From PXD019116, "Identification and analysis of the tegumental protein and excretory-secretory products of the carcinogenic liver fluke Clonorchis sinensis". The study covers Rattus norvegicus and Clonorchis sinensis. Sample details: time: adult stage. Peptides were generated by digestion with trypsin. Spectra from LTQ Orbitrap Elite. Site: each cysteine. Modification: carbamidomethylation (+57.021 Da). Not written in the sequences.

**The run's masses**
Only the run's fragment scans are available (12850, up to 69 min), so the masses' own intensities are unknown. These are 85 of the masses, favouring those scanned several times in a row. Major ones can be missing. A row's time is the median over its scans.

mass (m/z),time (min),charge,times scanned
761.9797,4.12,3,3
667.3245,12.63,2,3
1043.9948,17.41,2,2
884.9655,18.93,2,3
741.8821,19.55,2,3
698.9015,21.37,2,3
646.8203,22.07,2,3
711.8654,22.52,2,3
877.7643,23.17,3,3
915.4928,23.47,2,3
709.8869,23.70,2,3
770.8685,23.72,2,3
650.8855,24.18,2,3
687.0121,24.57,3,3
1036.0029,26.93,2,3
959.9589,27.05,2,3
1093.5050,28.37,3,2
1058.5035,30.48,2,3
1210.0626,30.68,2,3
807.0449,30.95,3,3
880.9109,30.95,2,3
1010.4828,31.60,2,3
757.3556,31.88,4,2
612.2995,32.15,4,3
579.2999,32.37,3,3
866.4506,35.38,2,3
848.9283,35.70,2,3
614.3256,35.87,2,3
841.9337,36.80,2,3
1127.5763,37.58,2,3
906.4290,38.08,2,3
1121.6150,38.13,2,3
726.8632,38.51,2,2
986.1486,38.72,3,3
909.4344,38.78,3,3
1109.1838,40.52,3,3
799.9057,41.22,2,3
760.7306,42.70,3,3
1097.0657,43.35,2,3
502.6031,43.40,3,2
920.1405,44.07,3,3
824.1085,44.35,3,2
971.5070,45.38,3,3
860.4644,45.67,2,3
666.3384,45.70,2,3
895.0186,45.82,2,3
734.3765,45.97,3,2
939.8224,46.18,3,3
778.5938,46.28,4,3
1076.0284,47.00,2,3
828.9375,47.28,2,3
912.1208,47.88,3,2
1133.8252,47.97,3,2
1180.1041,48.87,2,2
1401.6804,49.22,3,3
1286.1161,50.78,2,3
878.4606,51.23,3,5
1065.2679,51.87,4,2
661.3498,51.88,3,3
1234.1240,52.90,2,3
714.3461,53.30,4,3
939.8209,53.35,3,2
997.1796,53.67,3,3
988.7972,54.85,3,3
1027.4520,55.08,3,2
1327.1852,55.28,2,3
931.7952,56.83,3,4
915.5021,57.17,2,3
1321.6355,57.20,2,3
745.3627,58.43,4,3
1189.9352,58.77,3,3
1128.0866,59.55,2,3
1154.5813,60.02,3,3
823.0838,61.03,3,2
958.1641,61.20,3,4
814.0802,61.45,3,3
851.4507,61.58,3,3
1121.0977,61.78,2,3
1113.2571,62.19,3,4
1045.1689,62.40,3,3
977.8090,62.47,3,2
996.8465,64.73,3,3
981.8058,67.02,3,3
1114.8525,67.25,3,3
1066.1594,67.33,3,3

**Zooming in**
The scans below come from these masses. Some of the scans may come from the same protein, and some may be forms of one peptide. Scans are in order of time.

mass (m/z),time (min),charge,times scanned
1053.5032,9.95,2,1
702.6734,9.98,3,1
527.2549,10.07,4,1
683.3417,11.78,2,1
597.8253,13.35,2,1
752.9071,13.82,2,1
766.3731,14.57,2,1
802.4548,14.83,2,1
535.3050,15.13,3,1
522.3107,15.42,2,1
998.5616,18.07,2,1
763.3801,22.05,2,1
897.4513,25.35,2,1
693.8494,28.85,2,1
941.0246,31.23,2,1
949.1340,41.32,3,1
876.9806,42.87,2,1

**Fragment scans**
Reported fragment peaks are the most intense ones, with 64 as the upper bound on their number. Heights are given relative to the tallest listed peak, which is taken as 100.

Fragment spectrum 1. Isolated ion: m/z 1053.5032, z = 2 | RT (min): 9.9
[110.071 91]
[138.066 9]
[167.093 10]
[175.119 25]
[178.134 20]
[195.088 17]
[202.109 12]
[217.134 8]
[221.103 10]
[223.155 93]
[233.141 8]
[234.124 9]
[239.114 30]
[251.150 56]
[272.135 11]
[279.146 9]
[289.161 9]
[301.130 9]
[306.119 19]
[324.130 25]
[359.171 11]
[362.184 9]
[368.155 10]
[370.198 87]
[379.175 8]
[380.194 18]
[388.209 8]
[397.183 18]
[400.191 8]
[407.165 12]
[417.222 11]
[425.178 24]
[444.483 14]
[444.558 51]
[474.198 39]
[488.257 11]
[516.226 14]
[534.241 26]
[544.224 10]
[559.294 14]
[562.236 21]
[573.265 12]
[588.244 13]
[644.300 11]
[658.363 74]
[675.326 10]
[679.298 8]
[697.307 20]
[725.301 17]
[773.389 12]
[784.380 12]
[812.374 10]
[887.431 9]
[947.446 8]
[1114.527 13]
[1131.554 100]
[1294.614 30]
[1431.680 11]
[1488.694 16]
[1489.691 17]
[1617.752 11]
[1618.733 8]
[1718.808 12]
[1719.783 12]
Candidate: HIHTEGHYPFNDVAAQNR (0.99)
Source protein: Carnitine O-acetyltransferase mitochondrial (CSKR_100338, A0A419PE51)
Ions assigned: imm(H) 110.071; int GH-CO 167.093; y1 175.119; int GH 195.088; int HT-H2O 221.103; a2 223.155; b2-H2O 233.141; int HT 239.114; b2 251.150; y2-NH3 272.135; y2 289.161; int HY 301.130; int EGH-H2O 306.119; int EGH 324.130; int PFN 359.171; int HTE 368.155; b3-H2O 370.198; b3 388.209; y3-NH3 400.191; y3 417.222; int HTEG 425.178; int PFND 474.198; y4 488.257; y5 559.294; int PFNDV 573.265; int PFNDVA 644.300; y6 658.363; b6 675.326; y7 773.389; a7 784.380; b7 812.374; y8 887.431; y10-NH3 1114.527; y10 1131.554; y11 1294.614; y12 1431.680; y13 1488.694; y13+i 1489.691; y14 1617.752; b14 1618.733

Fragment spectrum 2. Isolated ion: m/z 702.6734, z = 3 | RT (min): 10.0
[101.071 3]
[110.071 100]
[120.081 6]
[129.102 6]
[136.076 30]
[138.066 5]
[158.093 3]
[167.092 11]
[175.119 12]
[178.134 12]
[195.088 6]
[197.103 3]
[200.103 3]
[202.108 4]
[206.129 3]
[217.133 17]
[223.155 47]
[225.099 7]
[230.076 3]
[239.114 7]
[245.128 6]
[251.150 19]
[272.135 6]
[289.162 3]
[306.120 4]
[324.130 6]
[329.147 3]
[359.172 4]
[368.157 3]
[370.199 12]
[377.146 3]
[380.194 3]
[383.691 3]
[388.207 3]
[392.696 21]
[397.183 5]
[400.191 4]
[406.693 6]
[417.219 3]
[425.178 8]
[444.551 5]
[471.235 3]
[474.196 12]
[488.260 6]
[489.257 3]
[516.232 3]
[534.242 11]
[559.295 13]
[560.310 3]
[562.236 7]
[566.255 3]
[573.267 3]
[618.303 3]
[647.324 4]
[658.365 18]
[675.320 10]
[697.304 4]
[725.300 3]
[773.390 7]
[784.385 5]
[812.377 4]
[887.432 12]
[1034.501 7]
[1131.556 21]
The same neutral mass as scan 1, in a different charge state and at about the same time. Recurring here: that scan's y2, y3, y4, y5, y6, y7, y8 and y10.
Candidate: HIHTEGHYPFNDVAAQNR (0.99)
Source protein: Carnitine O-acetyltransferase mitochondrial (CSKR_100338, A0A419PE51)
Ions assigned: imm(Q) 101.071; imm(H) 110.071; imm(F) 120.081; imm(Y) 136.076; y1-NH3 158.093; int GH-CO 167.092; y1 175.119; int GH 195.088; int AQ 200.103; int PF-CO 217.133; a2 223.155; int ND 230.076; int HT 239.114; int PF 245.128; b2 251.150; y2-NH3 272.135; y2 289.162; int EGH-H2O 306.120; int EGH 324.130; int NDV 329.147; int PFN 359.172; int HTE 368.157; b3-H2O 370.199; int FND 377.146; b3 388.207; y3-NH3 400.191; b7(2+) 406.693; y3 417.219; int HTEG 425.178; y4-NH3 471.235; int PFND 474.196; y4 488.260; b4 489.257; y5 559.295; int PFNDV 573.267; b5 618.303; a6 647.324; y6 658.365; b6 675.320; y7 773.390; a7 784.385; b7 812.377; y8 887.432; y9 1034.501; y10 1131.556

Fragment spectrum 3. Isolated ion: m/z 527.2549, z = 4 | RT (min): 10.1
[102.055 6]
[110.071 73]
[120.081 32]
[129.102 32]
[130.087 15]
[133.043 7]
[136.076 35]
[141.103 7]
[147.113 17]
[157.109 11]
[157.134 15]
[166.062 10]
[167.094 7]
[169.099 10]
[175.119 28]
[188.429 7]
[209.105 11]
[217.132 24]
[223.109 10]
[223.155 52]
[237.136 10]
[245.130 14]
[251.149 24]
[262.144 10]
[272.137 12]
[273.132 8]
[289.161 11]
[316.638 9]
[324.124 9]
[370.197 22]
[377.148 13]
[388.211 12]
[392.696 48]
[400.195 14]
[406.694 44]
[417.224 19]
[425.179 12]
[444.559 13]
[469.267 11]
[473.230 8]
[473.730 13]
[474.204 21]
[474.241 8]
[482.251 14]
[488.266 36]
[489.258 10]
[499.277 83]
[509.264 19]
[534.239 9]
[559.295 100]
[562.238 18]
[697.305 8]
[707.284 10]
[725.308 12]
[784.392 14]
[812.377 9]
Same neutral mass as scan 1, in a different charge state and at about the same time. Recurring here: scan 1's b2, b3, b7, y1, y2, y3, y4 and y5.
Candidate: HIHTEGHYPFNDVAAQNR (0.99)
Source protein: Carnitine O-acetyltransferase mitochondrial (CSKR_100338, A0A419PE51)
Ions assigned: imm(E) 102.055; imm(H) 110.071; imm(F) 120.081; imm(Y) 136.076; y1-H2O 157.109; y1 175.119; a2 223.155; b4(2+) 245.130; b2 251.149; y2-NH3 272.137; y2 289.161; b3-H2O 370.197; int FND 377.148; b3 388.211; y3-NH3 400.195; b7(2+) 406.694; y3 417.224; int HTEG 425.179; y4 488.266; b4 489.258; y5 559.295; b7 812.377

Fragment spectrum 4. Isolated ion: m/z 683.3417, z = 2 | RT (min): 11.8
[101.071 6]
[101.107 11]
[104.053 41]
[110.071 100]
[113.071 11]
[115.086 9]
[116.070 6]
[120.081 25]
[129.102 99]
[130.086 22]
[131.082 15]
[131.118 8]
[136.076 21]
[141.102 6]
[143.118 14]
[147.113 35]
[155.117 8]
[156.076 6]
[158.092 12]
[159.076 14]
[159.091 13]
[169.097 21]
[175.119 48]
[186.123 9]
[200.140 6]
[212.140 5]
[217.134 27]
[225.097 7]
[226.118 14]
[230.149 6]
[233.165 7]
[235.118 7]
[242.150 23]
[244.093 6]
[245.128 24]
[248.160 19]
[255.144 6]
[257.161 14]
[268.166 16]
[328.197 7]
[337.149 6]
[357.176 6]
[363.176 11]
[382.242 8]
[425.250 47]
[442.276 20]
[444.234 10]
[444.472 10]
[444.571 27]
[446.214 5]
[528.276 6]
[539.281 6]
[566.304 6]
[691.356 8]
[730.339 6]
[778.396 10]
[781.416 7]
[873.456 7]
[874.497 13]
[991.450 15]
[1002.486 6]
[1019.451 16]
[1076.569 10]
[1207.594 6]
Candidate: GTMSDLREEVTK (0.99)
Source protein: Rho GTPase protein rac1 (CSKR_109799, A0A8T1LX05)
Ions assigned: imm(K) 101.107; imm(M) 104.053; y1-H2O 129.102; y1-NH3 130.086; a2 131.082; y1 147.113; b2 159.076; y2-H2O 230.149; y2 248.160; y7 874.497; a9 991.450; b9 1019.451; y9 1076.569; y10 1207.594

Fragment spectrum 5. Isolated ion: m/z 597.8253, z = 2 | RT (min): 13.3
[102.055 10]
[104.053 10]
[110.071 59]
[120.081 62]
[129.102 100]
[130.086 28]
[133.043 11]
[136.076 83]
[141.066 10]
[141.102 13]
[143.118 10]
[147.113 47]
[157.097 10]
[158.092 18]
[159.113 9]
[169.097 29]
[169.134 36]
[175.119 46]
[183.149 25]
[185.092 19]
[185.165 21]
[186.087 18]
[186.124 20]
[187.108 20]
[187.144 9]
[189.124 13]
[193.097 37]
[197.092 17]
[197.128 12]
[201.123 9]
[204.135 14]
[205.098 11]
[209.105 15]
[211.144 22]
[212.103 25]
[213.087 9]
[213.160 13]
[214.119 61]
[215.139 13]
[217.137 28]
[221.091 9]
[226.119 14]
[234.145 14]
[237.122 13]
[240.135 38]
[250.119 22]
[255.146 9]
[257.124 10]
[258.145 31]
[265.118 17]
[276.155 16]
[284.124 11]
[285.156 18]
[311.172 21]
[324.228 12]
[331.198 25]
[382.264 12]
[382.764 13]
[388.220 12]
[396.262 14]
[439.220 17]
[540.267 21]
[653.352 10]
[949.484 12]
Candidate: VNAASVITYEK (0.95)
Source protein: Rho GTPase protein rac1 (CSKR_109799, A0A8T1LX05)
Ions assigned: imm(E) 102.055; y1-H2O 129.102; y1-NH3 130.086; imm(Y) 136.076; y1 147.113; a2 186.124; b2-NH3 197.092; b2 214.119; int NAA 257.124; y2-H2O 258.145; y2 276.155; b3 285.156; y3 439.220; y4 540.267; y5 653.352

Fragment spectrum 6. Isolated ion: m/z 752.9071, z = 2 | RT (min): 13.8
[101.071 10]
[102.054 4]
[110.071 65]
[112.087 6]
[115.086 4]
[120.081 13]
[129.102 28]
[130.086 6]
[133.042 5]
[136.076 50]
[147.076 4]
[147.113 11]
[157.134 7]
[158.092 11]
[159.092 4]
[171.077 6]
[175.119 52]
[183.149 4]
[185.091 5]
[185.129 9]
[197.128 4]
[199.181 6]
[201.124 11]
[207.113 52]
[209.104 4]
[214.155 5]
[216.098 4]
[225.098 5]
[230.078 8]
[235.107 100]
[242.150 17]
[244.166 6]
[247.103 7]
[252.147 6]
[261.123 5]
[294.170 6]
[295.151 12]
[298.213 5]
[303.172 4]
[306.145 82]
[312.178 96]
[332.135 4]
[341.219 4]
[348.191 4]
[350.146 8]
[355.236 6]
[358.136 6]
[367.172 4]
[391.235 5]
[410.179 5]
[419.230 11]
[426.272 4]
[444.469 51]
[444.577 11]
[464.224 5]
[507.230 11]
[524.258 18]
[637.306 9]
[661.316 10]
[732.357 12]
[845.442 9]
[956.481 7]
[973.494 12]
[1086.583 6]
Candidate: AYALIQIAHPDHR (0.99)
Source protein: Carnitine O-acetyltransferase mitochondrial (CSKR_100338, A0A419PE51)
Ions assigned: imm(Q) 101.071; imm(H) 110.071; imm(R-NH3) 112.087; imm(Y) 136.076; int AL-CO 157.134; y1-NH3 158.092; y1 175.119; int AL 185.129; a2 207.113; int AH 209.104; int IQ-CO 214.155; b2 235.107; int IQ 242.150; y2-H2O 294.170; y2-NH3 295.151; int ALI 298.213; b3 306.145; y2 312.178; int YAL 348.191; int HPD 350.146; int LIQ 355.236; a4 391.235; y3-NH3 410.179; b4 419.230; int ALIQ 426.272; y4-NH3 507.230; y4 524.258; y5 661.316; y6 732.357; y7 845.442; y8 973.494; y9 1086.583

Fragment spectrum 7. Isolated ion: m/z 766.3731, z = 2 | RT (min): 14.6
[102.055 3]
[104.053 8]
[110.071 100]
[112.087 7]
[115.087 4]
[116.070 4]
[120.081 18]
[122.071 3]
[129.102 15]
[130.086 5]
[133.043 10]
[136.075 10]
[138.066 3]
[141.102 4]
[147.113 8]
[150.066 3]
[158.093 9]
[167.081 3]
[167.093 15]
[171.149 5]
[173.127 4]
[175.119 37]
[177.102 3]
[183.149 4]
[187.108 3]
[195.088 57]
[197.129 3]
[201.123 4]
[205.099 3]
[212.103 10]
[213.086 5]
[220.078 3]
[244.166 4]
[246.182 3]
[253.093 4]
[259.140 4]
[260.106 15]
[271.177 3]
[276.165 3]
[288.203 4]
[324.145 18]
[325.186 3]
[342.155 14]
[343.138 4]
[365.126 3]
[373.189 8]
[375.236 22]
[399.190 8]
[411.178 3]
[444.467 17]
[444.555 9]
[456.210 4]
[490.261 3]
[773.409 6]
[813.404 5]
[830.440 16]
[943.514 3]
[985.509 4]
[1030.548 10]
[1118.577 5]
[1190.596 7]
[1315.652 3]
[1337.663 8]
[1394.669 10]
Candidate: HGFCSLGPSVDVTR (0.99)
Source protein: Carnitine O-acetyltransferase mitochondrial (CSKR_100338, A0A419PE51)
Ions assigned: imm(H) 110.071; imm(R-NH3) 112.087; imm(F) 120.081; imm(C(cam)) 133.043; y1-NH3 158.093; a2 167.093; int SL-CO 173.127; y1 175.119; int GF-CO 177.102; int SV 187.108; b2 195.088; int SL 201.123; int GF 205.099; y2-NH3 259.140; y2 276.165; b3-H2O 324.145; b3 342.155; int GFC 365.126; y3 375.236; y4 490.261; y7 773.409; y8-NH3 813.404; y8 830.440; y9 943.514; y10 1030.548; y11 1190.596; y12 1337.663; y13 1394.669

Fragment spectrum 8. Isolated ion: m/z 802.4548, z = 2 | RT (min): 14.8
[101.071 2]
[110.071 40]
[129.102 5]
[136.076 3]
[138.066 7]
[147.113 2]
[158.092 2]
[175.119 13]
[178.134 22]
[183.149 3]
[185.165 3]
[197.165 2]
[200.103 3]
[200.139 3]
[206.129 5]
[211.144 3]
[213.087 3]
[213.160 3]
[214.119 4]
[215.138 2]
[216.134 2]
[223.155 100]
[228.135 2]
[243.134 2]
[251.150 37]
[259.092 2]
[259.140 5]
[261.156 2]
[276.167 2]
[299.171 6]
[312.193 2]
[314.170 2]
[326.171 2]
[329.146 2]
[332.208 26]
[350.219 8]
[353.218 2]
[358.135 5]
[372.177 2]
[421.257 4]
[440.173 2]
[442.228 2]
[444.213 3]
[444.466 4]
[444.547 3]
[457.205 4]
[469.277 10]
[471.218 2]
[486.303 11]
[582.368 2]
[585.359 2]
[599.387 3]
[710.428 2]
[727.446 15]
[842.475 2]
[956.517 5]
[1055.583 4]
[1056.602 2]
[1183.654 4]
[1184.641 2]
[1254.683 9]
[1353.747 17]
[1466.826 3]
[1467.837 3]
Candidate: HIVAQVNDQLPLTR (0.99)
Source protein: Carnitine O-acetyltransferase mitochondrial (CSKR_100338, A0A419PE51)
Ions assigned: imm(Q) 101.071; imm(H) 110.071; y1-NH3 158.092; y1 175.119; int LP-CO 183.149; int IV-CO 185.165; int AQ 200.103; int QV-CO 200.139; int LP 211.144; int IV 213.160; int VN 214.119; int LT 215.138; a2 223.155; int QV 228.135; b2 251.150; y2-NH3 259.140; y2 276.167; int VAQ 299.171; int PLT 312.193; int VND 329.146; b3-H2O 332.208; b3 350.219; int NDQ 358.135; b4 421.257; int QVND 457.205; y4-NH3 469.277; int NDQL 471.218; y4 486.303; y5 599.387; y6 727.446; y7 842.475; y8 956.517; y9 1055.583; y11 1254.683; y12 1353.747; y13 1466.826; y13+i 1467.837

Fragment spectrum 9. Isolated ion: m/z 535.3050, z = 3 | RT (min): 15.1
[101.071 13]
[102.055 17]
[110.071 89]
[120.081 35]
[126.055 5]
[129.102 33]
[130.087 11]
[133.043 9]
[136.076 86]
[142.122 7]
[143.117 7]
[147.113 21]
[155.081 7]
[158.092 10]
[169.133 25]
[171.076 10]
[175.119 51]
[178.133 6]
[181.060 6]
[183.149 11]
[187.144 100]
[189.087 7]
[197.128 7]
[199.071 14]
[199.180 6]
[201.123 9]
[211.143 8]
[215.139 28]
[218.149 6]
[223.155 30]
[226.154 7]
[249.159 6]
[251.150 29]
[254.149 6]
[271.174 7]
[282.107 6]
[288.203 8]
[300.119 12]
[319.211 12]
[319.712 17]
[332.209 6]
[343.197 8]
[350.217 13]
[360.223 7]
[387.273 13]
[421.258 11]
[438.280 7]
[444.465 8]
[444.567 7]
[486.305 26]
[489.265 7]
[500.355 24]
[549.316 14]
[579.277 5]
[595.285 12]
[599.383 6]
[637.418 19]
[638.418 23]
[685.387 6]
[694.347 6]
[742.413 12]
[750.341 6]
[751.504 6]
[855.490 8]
The same neutral mass as scan 8, at another charge and at about the same time. Recurring here: scan 8's b2, b3, b4, y1, y4 and y5.
Candidate: HIVAQVNDQLPLTR (0.98)
Source protein: Carnitine O-acetyltransferase mitochondrial (CSKR_100338, A0A419PE51)
Ions assigned: imm(Q) 101.071; imm(H) 110.071; y1-NH3 158.092; y1 175.119; a2 223.155; b2 251.150; b3-H2O 332.209; b3 350.217; b4 421.258; y4 486.305; b5 549.316; y5 599.383

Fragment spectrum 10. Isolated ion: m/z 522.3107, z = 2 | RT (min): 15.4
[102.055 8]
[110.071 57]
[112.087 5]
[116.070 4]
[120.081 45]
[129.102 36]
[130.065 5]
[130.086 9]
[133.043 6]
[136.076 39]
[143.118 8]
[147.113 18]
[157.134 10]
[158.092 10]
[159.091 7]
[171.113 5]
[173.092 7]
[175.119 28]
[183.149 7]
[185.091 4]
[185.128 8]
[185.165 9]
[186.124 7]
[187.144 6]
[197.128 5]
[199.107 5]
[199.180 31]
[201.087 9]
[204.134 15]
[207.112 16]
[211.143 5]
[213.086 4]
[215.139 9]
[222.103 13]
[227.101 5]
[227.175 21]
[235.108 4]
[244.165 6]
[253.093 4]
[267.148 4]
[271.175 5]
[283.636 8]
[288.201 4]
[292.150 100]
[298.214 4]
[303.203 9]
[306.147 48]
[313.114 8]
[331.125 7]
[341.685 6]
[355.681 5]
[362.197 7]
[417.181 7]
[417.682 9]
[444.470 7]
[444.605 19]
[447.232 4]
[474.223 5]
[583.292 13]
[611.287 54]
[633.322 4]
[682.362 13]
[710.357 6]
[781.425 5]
Candidate: LLALGDSAVGK (0.90)
Source protein: Ras- protein Rab-27B (CSKR_102463, A0A8T1LWY0)
Ions assigned: y1-H2O 129.102; y1-NH3 130.086; y1 147.113; y2-H2O 186.124; a2 199.180; y2 204.134; b2 227.175; b3 298.214; y3 303.203; y7 633.322

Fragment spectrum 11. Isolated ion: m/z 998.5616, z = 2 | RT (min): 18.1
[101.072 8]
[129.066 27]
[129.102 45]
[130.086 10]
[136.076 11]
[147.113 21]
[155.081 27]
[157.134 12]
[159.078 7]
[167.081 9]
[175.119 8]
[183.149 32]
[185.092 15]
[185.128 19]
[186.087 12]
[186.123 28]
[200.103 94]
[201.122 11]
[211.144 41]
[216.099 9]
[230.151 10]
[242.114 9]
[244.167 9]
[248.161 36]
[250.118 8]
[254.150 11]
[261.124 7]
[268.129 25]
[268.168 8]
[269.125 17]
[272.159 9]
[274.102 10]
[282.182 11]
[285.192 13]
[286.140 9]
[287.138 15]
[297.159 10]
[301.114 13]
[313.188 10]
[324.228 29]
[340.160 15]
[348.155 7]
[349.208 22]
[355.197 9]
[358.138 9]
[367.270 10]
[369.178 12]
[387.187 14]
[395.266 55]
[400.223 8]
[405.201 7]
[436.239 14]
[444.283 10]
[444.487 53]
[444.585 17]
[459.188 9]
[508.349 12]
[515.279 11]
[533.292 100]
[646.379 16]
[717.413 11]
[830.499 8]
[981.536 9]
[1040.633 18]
Candidate: GAALSADGQGKPIIALPSTTK (0.99)
Source protein: Carnitine O-acetyltransferase mitochondrial (CSKR_100338, A0A419PE51)
Ions assigned: a2 101.072; b2 129.066; y1-H2O 129.102; y1-NH3 130.086; y1 147.113; b3 200.103; y2-H2O 230.151; y2 248.161; int ALS-H2O 254.150; int PST-H2O 268.129; int ALS 272.159; int SAD 274.102; int ALP 282.182; a4 285.192; int PST 286.140; int DGQ 301.114; b4 313.188; int PII 324.228; y3 349.208; int DGQG 358.138; int LSAD 387.187; int PIIA 395.266; b5 400.223; y4 436.239; int PIIAL 508.349; y5-H2O 515.279; y5 533.292; y6 646.379; y7 717.413; y8 830.499; y10 1040.633

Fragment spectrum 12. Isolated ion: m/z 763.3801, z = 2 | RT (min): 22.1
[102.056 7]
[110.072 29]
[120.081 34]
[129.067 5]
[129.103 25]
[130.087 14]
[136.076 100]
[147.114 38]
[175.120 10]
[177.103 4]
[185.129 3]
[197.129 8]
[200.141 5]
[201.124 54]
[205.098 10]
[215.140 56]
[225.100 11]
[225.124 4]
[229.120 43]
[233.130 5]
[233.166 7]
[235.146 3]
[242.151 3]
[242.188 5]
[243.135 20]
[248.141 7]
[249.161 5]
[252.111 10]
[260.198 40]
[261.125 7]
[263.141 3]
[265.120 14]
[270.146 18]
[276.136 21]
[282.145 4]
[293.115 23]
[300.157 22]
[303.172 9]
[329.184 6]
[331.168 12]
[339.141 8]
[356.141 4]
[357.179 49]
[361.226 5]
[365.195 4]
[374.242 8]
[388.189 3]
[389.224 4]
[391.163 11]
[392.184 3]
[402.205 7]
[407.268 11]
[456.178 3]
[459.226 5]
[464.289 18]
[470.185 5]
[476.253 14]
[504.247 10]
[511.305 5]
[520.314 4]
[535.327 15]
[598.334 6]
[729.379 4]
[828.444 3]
Candidate: ELYEYVMSHNLK (0.99)
Source protein: Carnitine O-acetyltransferase mitochondrial (CSKR_100338, A0A419PE51)
Ions assigned: a1 102.056; imm(H) 110.072; y1-H2O 129.103; y1-NH3 130.087; imm(Y) 136.076; y1 147.114; a2 215.140; b2-H2O 225.124; y2-H2O 242.188; b2 243.135; y2 260.198; int SHN 339.141; int MSH 356.141; y6(2+) 365.195; y3 374.242; b3-H2O 388.189; int EYV 392.184; int YEY 456.178; int MSHN 470.185; y4 511.305; y5 598.334; y6 729.379; y7 828.444

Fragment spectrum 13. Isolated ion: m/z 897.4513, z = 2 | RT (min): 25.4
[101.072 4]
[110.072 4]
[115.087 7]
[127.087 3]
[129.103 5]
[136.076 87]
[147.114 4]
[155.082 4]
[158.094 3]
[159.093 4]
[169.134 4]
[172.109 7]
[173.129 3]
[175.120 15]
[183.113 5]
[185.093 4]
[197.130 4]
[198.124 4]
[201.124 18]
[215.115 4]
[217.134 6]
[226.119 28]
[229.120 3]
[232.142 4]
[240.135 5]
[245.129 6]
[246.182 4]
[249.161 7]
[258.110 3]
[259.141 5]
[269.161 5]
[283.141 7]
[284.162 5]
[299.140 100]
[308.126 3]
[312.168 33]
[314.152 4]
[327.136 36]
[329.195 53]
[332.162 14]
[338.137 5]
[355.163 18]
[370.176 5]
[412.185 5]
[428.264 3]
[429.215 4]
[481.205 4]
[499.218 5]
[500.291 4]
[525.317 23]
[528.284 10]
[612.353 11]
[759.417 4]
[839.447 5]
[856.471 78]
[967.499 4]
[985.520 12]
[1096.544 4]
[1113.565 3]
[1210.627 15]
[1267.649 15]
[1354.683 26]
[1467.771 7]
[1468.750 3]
Candidate: YYISGPQEPFSPVPGR (0.99)
Source protein: Carnitine O-acetyltransferase mitochondrial (CSKR_100338, A0A419PE51)
Ions assigned: imm(Q) 101.072; int GP-CO 127.087; imm(Y) 136.076; int GP 155.082; y1-NH3 158.094; int PV-CO 169.134; int IS-CO 173.129; y1 175.120; int IS-H2O 183.113; int SP 185.093; int PV 197.130; int PQ-CO 198.124; int IS 201.124; y2-NH3 215.115; int PF-CO 217.134; int PQ 226.119; y2 232.142; int PF 245.129; int QE 258.110; int GPQ 283.141; int SPV 284.162; a2 299.140; y3-NH3 312.168; int PFS-H2O 314.152; b2 327.136; y3 329.195; int PFS 332.162; int PQE 355.163; int SGPQ 370.176; int GPQE 412.185; y4 428.264; int PFSP 429.215; y5 525.317; int PFSPV 528.284; y6 612.353; y7 759.417; y8-NH3 839.447; y8 856.471; y9-H2O 967.499; y9 985.520; y10-NH3 1096.544; y10 1113.565; y11 1210.627; y12 1267.649; y13 1354.683; y14 1467.771

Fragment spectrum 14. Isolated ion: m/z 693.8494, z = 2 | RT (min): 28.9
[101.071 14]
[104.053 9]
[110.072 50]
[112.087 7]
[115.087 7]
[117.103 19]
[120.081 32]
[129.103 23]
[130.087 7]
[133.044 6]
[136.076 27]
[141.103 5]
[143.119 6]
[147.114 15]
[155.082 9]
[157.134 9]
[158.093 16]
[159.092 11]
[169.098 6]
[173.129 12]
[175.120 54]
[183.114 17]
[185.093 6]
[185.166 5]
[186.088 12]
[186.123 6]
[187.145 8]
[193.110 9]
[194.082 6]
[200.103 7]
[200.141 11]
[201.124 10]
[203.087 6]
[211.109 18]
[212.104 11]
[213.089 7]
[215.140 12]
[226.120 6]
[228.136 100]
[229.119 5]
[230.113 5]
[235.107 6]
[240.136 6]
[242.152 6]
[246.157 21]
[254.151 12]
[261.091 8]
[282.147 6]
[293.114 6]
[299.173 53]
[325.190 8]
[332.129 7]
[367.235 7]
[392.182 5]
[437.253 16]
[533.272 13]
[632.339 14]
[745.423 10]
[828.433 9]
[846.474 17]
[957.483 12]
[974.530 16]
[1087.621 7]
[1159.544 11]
Candidate: VQAMEYLDYVR (0.99)
Source protein: Sulfotransferase 1A1 (CSKR_104813, A0A419PXR2)
Ions assigned: imm(Q) 101.071; imm(M) 104.053; imm(R-NH3) 112.087; imm(Y) 136.076; y1-NH3 158.093; y1 175.120; a2 200.141; b2-NH3 211.109; b2 228.136; b3-NH3 282.147; b3 299.173; int AME 332.129; int YLD 392.182; y3 437.253; y6 828.433; y9 1159.544

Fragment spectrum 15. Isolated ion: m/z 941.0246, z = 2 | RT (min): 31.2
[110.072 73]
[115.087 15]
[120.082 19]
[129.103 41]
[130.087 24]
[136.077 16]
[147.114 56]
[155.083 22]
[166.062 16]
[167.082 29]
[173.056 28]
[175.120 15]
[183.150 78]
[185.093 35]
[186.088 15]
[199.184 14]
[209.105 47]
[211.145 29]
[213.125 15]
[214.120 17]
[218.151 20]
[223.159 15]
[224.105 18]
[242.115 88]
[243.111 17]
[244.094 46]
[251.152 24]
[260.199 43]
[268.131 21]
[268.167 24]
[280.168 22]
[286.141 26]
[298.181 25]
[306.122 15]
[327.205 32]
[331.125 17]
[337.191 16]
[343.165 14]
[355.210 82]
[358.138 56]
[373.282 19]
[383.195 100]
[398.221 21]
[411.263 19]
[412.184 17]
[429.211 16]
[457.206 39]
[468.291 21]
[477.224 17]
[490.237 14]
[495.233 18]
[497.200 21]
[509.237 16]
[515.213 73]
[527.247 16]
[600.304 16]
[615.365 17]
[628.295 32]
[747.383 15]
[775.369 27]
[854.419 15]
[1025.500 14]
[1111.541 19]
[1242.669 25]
Candidate: DGANVFLHGGAATPSLLLK (0.90)
Source protein: Carnitine O-acetyltransferase mitochondrial (CSKR_100338, A0A419PE51)
Ions assigned: imm(H) 110.072; imm(F) 120.082; y1-H2O 129.103; y1-NH3 130.087; y1 147.114; b2 173.056; int GGA 186.088; int GAN 243.111; b3 244.094; y2 260.199; int TPS-H2O 268.131; int TPS 286.141; b4 358.138; y3 373.282; int FLH 398.221; int PSLL 411.263; a5 429.211; b5 457.206; b8 854.419

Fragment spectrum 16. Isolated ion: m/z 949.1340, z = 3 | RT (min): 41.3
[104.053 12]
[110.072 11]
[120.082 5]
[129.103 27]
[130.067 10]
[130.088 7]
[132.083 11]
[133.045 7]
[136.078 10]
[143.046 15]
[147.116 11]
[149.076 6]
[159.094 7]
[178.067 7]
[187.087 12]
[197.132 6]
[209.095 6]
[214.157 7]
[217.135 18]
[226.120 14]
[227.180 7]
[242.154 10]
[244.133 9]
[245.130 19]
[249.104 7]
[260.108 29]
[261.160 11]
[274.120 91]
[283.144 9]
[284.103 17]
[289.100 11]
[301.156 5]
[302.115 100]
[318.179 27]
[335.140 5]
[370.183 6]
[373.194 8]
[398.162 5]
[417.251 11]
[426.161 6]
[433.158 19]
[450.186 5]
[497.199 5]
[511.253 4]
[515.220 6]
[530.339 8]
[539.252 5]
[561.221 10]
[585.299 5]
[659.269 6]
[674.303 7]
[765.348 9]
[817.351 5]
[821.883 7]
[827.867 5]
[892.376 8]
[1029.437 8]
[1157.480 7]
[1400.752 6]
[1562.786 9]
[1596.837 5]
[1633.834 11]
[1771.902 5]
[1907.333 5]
Candidate: DWMQLLCQHAYCERPDVILVGNK (0.99)
Source protein: Ras- protein Rab-27B (CSKR_102463, A0A8T1LWY0)
Ions assigned: imm(M) 104.053; imm(H) 110.072; y1-H2O 129.103; y1-NH3 130.088; imm(C(cam)) 133.045; imm(Y) 136.078; y1 147.116; imm(W) 159.094; int QL-CO 214.157; int LL 227.180; int QL 242.154; y2-NH3 244.133; int MQ 260.108; y2 261.160; a2 274.120; b2-H2O 284.103; int CQ 289.100; y3-NH3 301.156; b2 302.115; y3 318.179; int MQL 373.194; y4 417.251; int CQH 426.161; b3 433.158; int CQHA 497.199; y5 530.339; b4 561.221; b5 674.303; y13 1562.786; y14 1633.834

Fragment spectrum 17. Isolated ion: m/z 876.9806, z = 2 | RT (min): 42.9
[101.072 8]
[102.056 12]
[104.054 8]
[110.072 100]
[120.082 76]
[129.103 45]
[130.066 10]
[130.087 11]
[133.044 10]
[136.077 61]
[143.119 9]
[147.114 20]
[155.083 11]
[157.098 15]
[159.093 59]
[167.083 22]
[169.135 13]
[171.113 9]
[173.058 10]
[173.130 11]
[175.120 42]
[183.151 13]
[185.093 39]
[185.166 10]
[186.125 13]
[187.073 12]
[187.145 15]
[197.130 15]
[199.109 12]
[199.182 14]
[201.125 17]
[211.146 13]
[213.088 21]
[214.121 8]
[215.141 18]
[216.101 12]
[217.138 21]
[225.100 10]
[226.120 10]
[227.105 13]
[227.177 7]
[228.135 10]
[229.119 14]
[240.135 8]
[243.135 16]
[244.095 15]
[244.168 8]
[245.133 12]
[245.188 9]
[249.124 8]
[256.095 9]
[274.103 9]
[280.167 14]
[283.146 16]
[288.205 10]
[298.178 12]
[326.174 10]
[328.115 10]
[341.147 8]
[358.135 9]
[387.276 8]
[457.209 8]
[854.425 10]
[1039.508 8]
Against scan 15, this peptide measures about 128.09 Da lighter. Shared peaks include scan 15's b2, b3, b5 and b8. Shifted by that mass: scan 15's y3 to 245.188 (y2 here).
Candidate: DGANVFLHGGAATPSLLL (0.55)
Source protein: Carnitine O-acetyltransferase mitochondrial (CSKR_100338, A0A419PE51), if the peptide is right
Ions assigned: imm(H) 110.072; imm(F) 120.082; b2 173.058; a3 216.101; y2-H2O 227.177; b3 244.095; y2 245.188; int PSL-H2O 280.167; int PSL 298.178; b5 457.209; b8 854.425; b11 1039.508

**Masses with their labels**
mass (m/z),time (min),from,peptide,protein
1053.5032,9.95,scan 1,HIHTEGHYPFNDVAAQNR,Carnitine O-acetyltransferase mitochondrial (A0A419PE51)
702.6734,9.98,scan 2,HIHTEGHYPFNDVAAQNR,Carnitine O-acetyltransferase mitochondrial (A0A419PE51)
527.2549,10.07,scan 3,HIHTEGHYPFNDVAAQNR,Carnitine O-acetyltransferase mitochondrial (A0A419PE51)
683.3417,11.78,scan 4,GTMSDLREEVTK,Rho GTPase protein rac1 (A0A8T1LX05)
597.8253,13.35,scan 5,VNAASVITYEK,Rho GTPase protein rac1 (A0A8T1LX05)
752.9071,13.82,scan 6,AYALIQIAHPDHR,Carnitine O-acetyltransferase mitochondrial (A0A419PE51)
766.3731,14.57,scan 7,HGFCSLGPSVDVTR,Carnitine O-acetyltransferase mitochondrial (A0A419PE51)
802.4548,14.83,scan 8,HIVAQVNDQLPLTR,Carnitine O-acetyltransferase mitochondrial (A0A419PE51)
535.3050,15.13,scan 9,HIVAQVNDQLPLTR,Carnitine O-acetyltransferase mitochondrial (A0A419PE51)
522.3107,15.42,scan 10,LLALGDSAVGK,Ras- protein Rab-27B (A0A8T1LWY0)
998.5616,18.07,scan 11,GAALSADGQGKPIIALPSTTK,Carnitine O-acetyltransferase mitochondrial (A0A419PE51)
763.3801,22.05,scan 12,ELYEYVMSHNLK,Carnitine O-acetyltransferase mitochondrial (A0A419PE51)
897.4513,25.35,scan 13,YYISGPQEPFSPVPGR,Carnitine O-acetyltransferase mitochondrial (A0A419PE51)
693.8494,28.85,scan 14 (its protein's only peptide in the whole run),VQAMEYLDYVR,Sulfotransferase 1A1 (A0A419PXR2) (rests on one peptide)
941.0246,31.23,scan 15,DGANVFLHGGAATPSLLLK,Carnitine O-acetyltransferase mitochondrial (A0A419PE51)
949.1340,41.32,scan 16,DWMQLLCQHAYCERPDVILVGNK,Ras- protein Rab-27B (A0A8T1LWY0)
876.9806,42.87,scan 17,DGANVFLHGGAATPSLLL (uncertain),"Carnitine O-acetyltransferase mitochondrial (A0A419PE51), if the peptide is right"

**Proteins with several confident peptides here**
- Scans 1, 2, 3, 6, 7, 8, 9, 11, 12, 13 and 15: 8 peptides of Carnitine O-acetyltransferase mitochondrial (CSKR_100338, A0A419PE51). These scans cover residues 31-46, 63-93, 99-116, 171-184, 192-205, 386-406 and 450-462 of its 480 residues. Scan 17 may belong here too.
- Scans 4 and 5: 2 peptides of Rho GTPase protein rac1 (CSKR_109799, A0A8T1LX05). These scans cover residues 120-142 of its 196 residues.
- Scans 10 and 16: 2 peptides of Ras- protein Rab-27B (CSKR_102463, A0A8T1LWY0). These scans cover residues 29-39 and 129-151 of its 232 residues.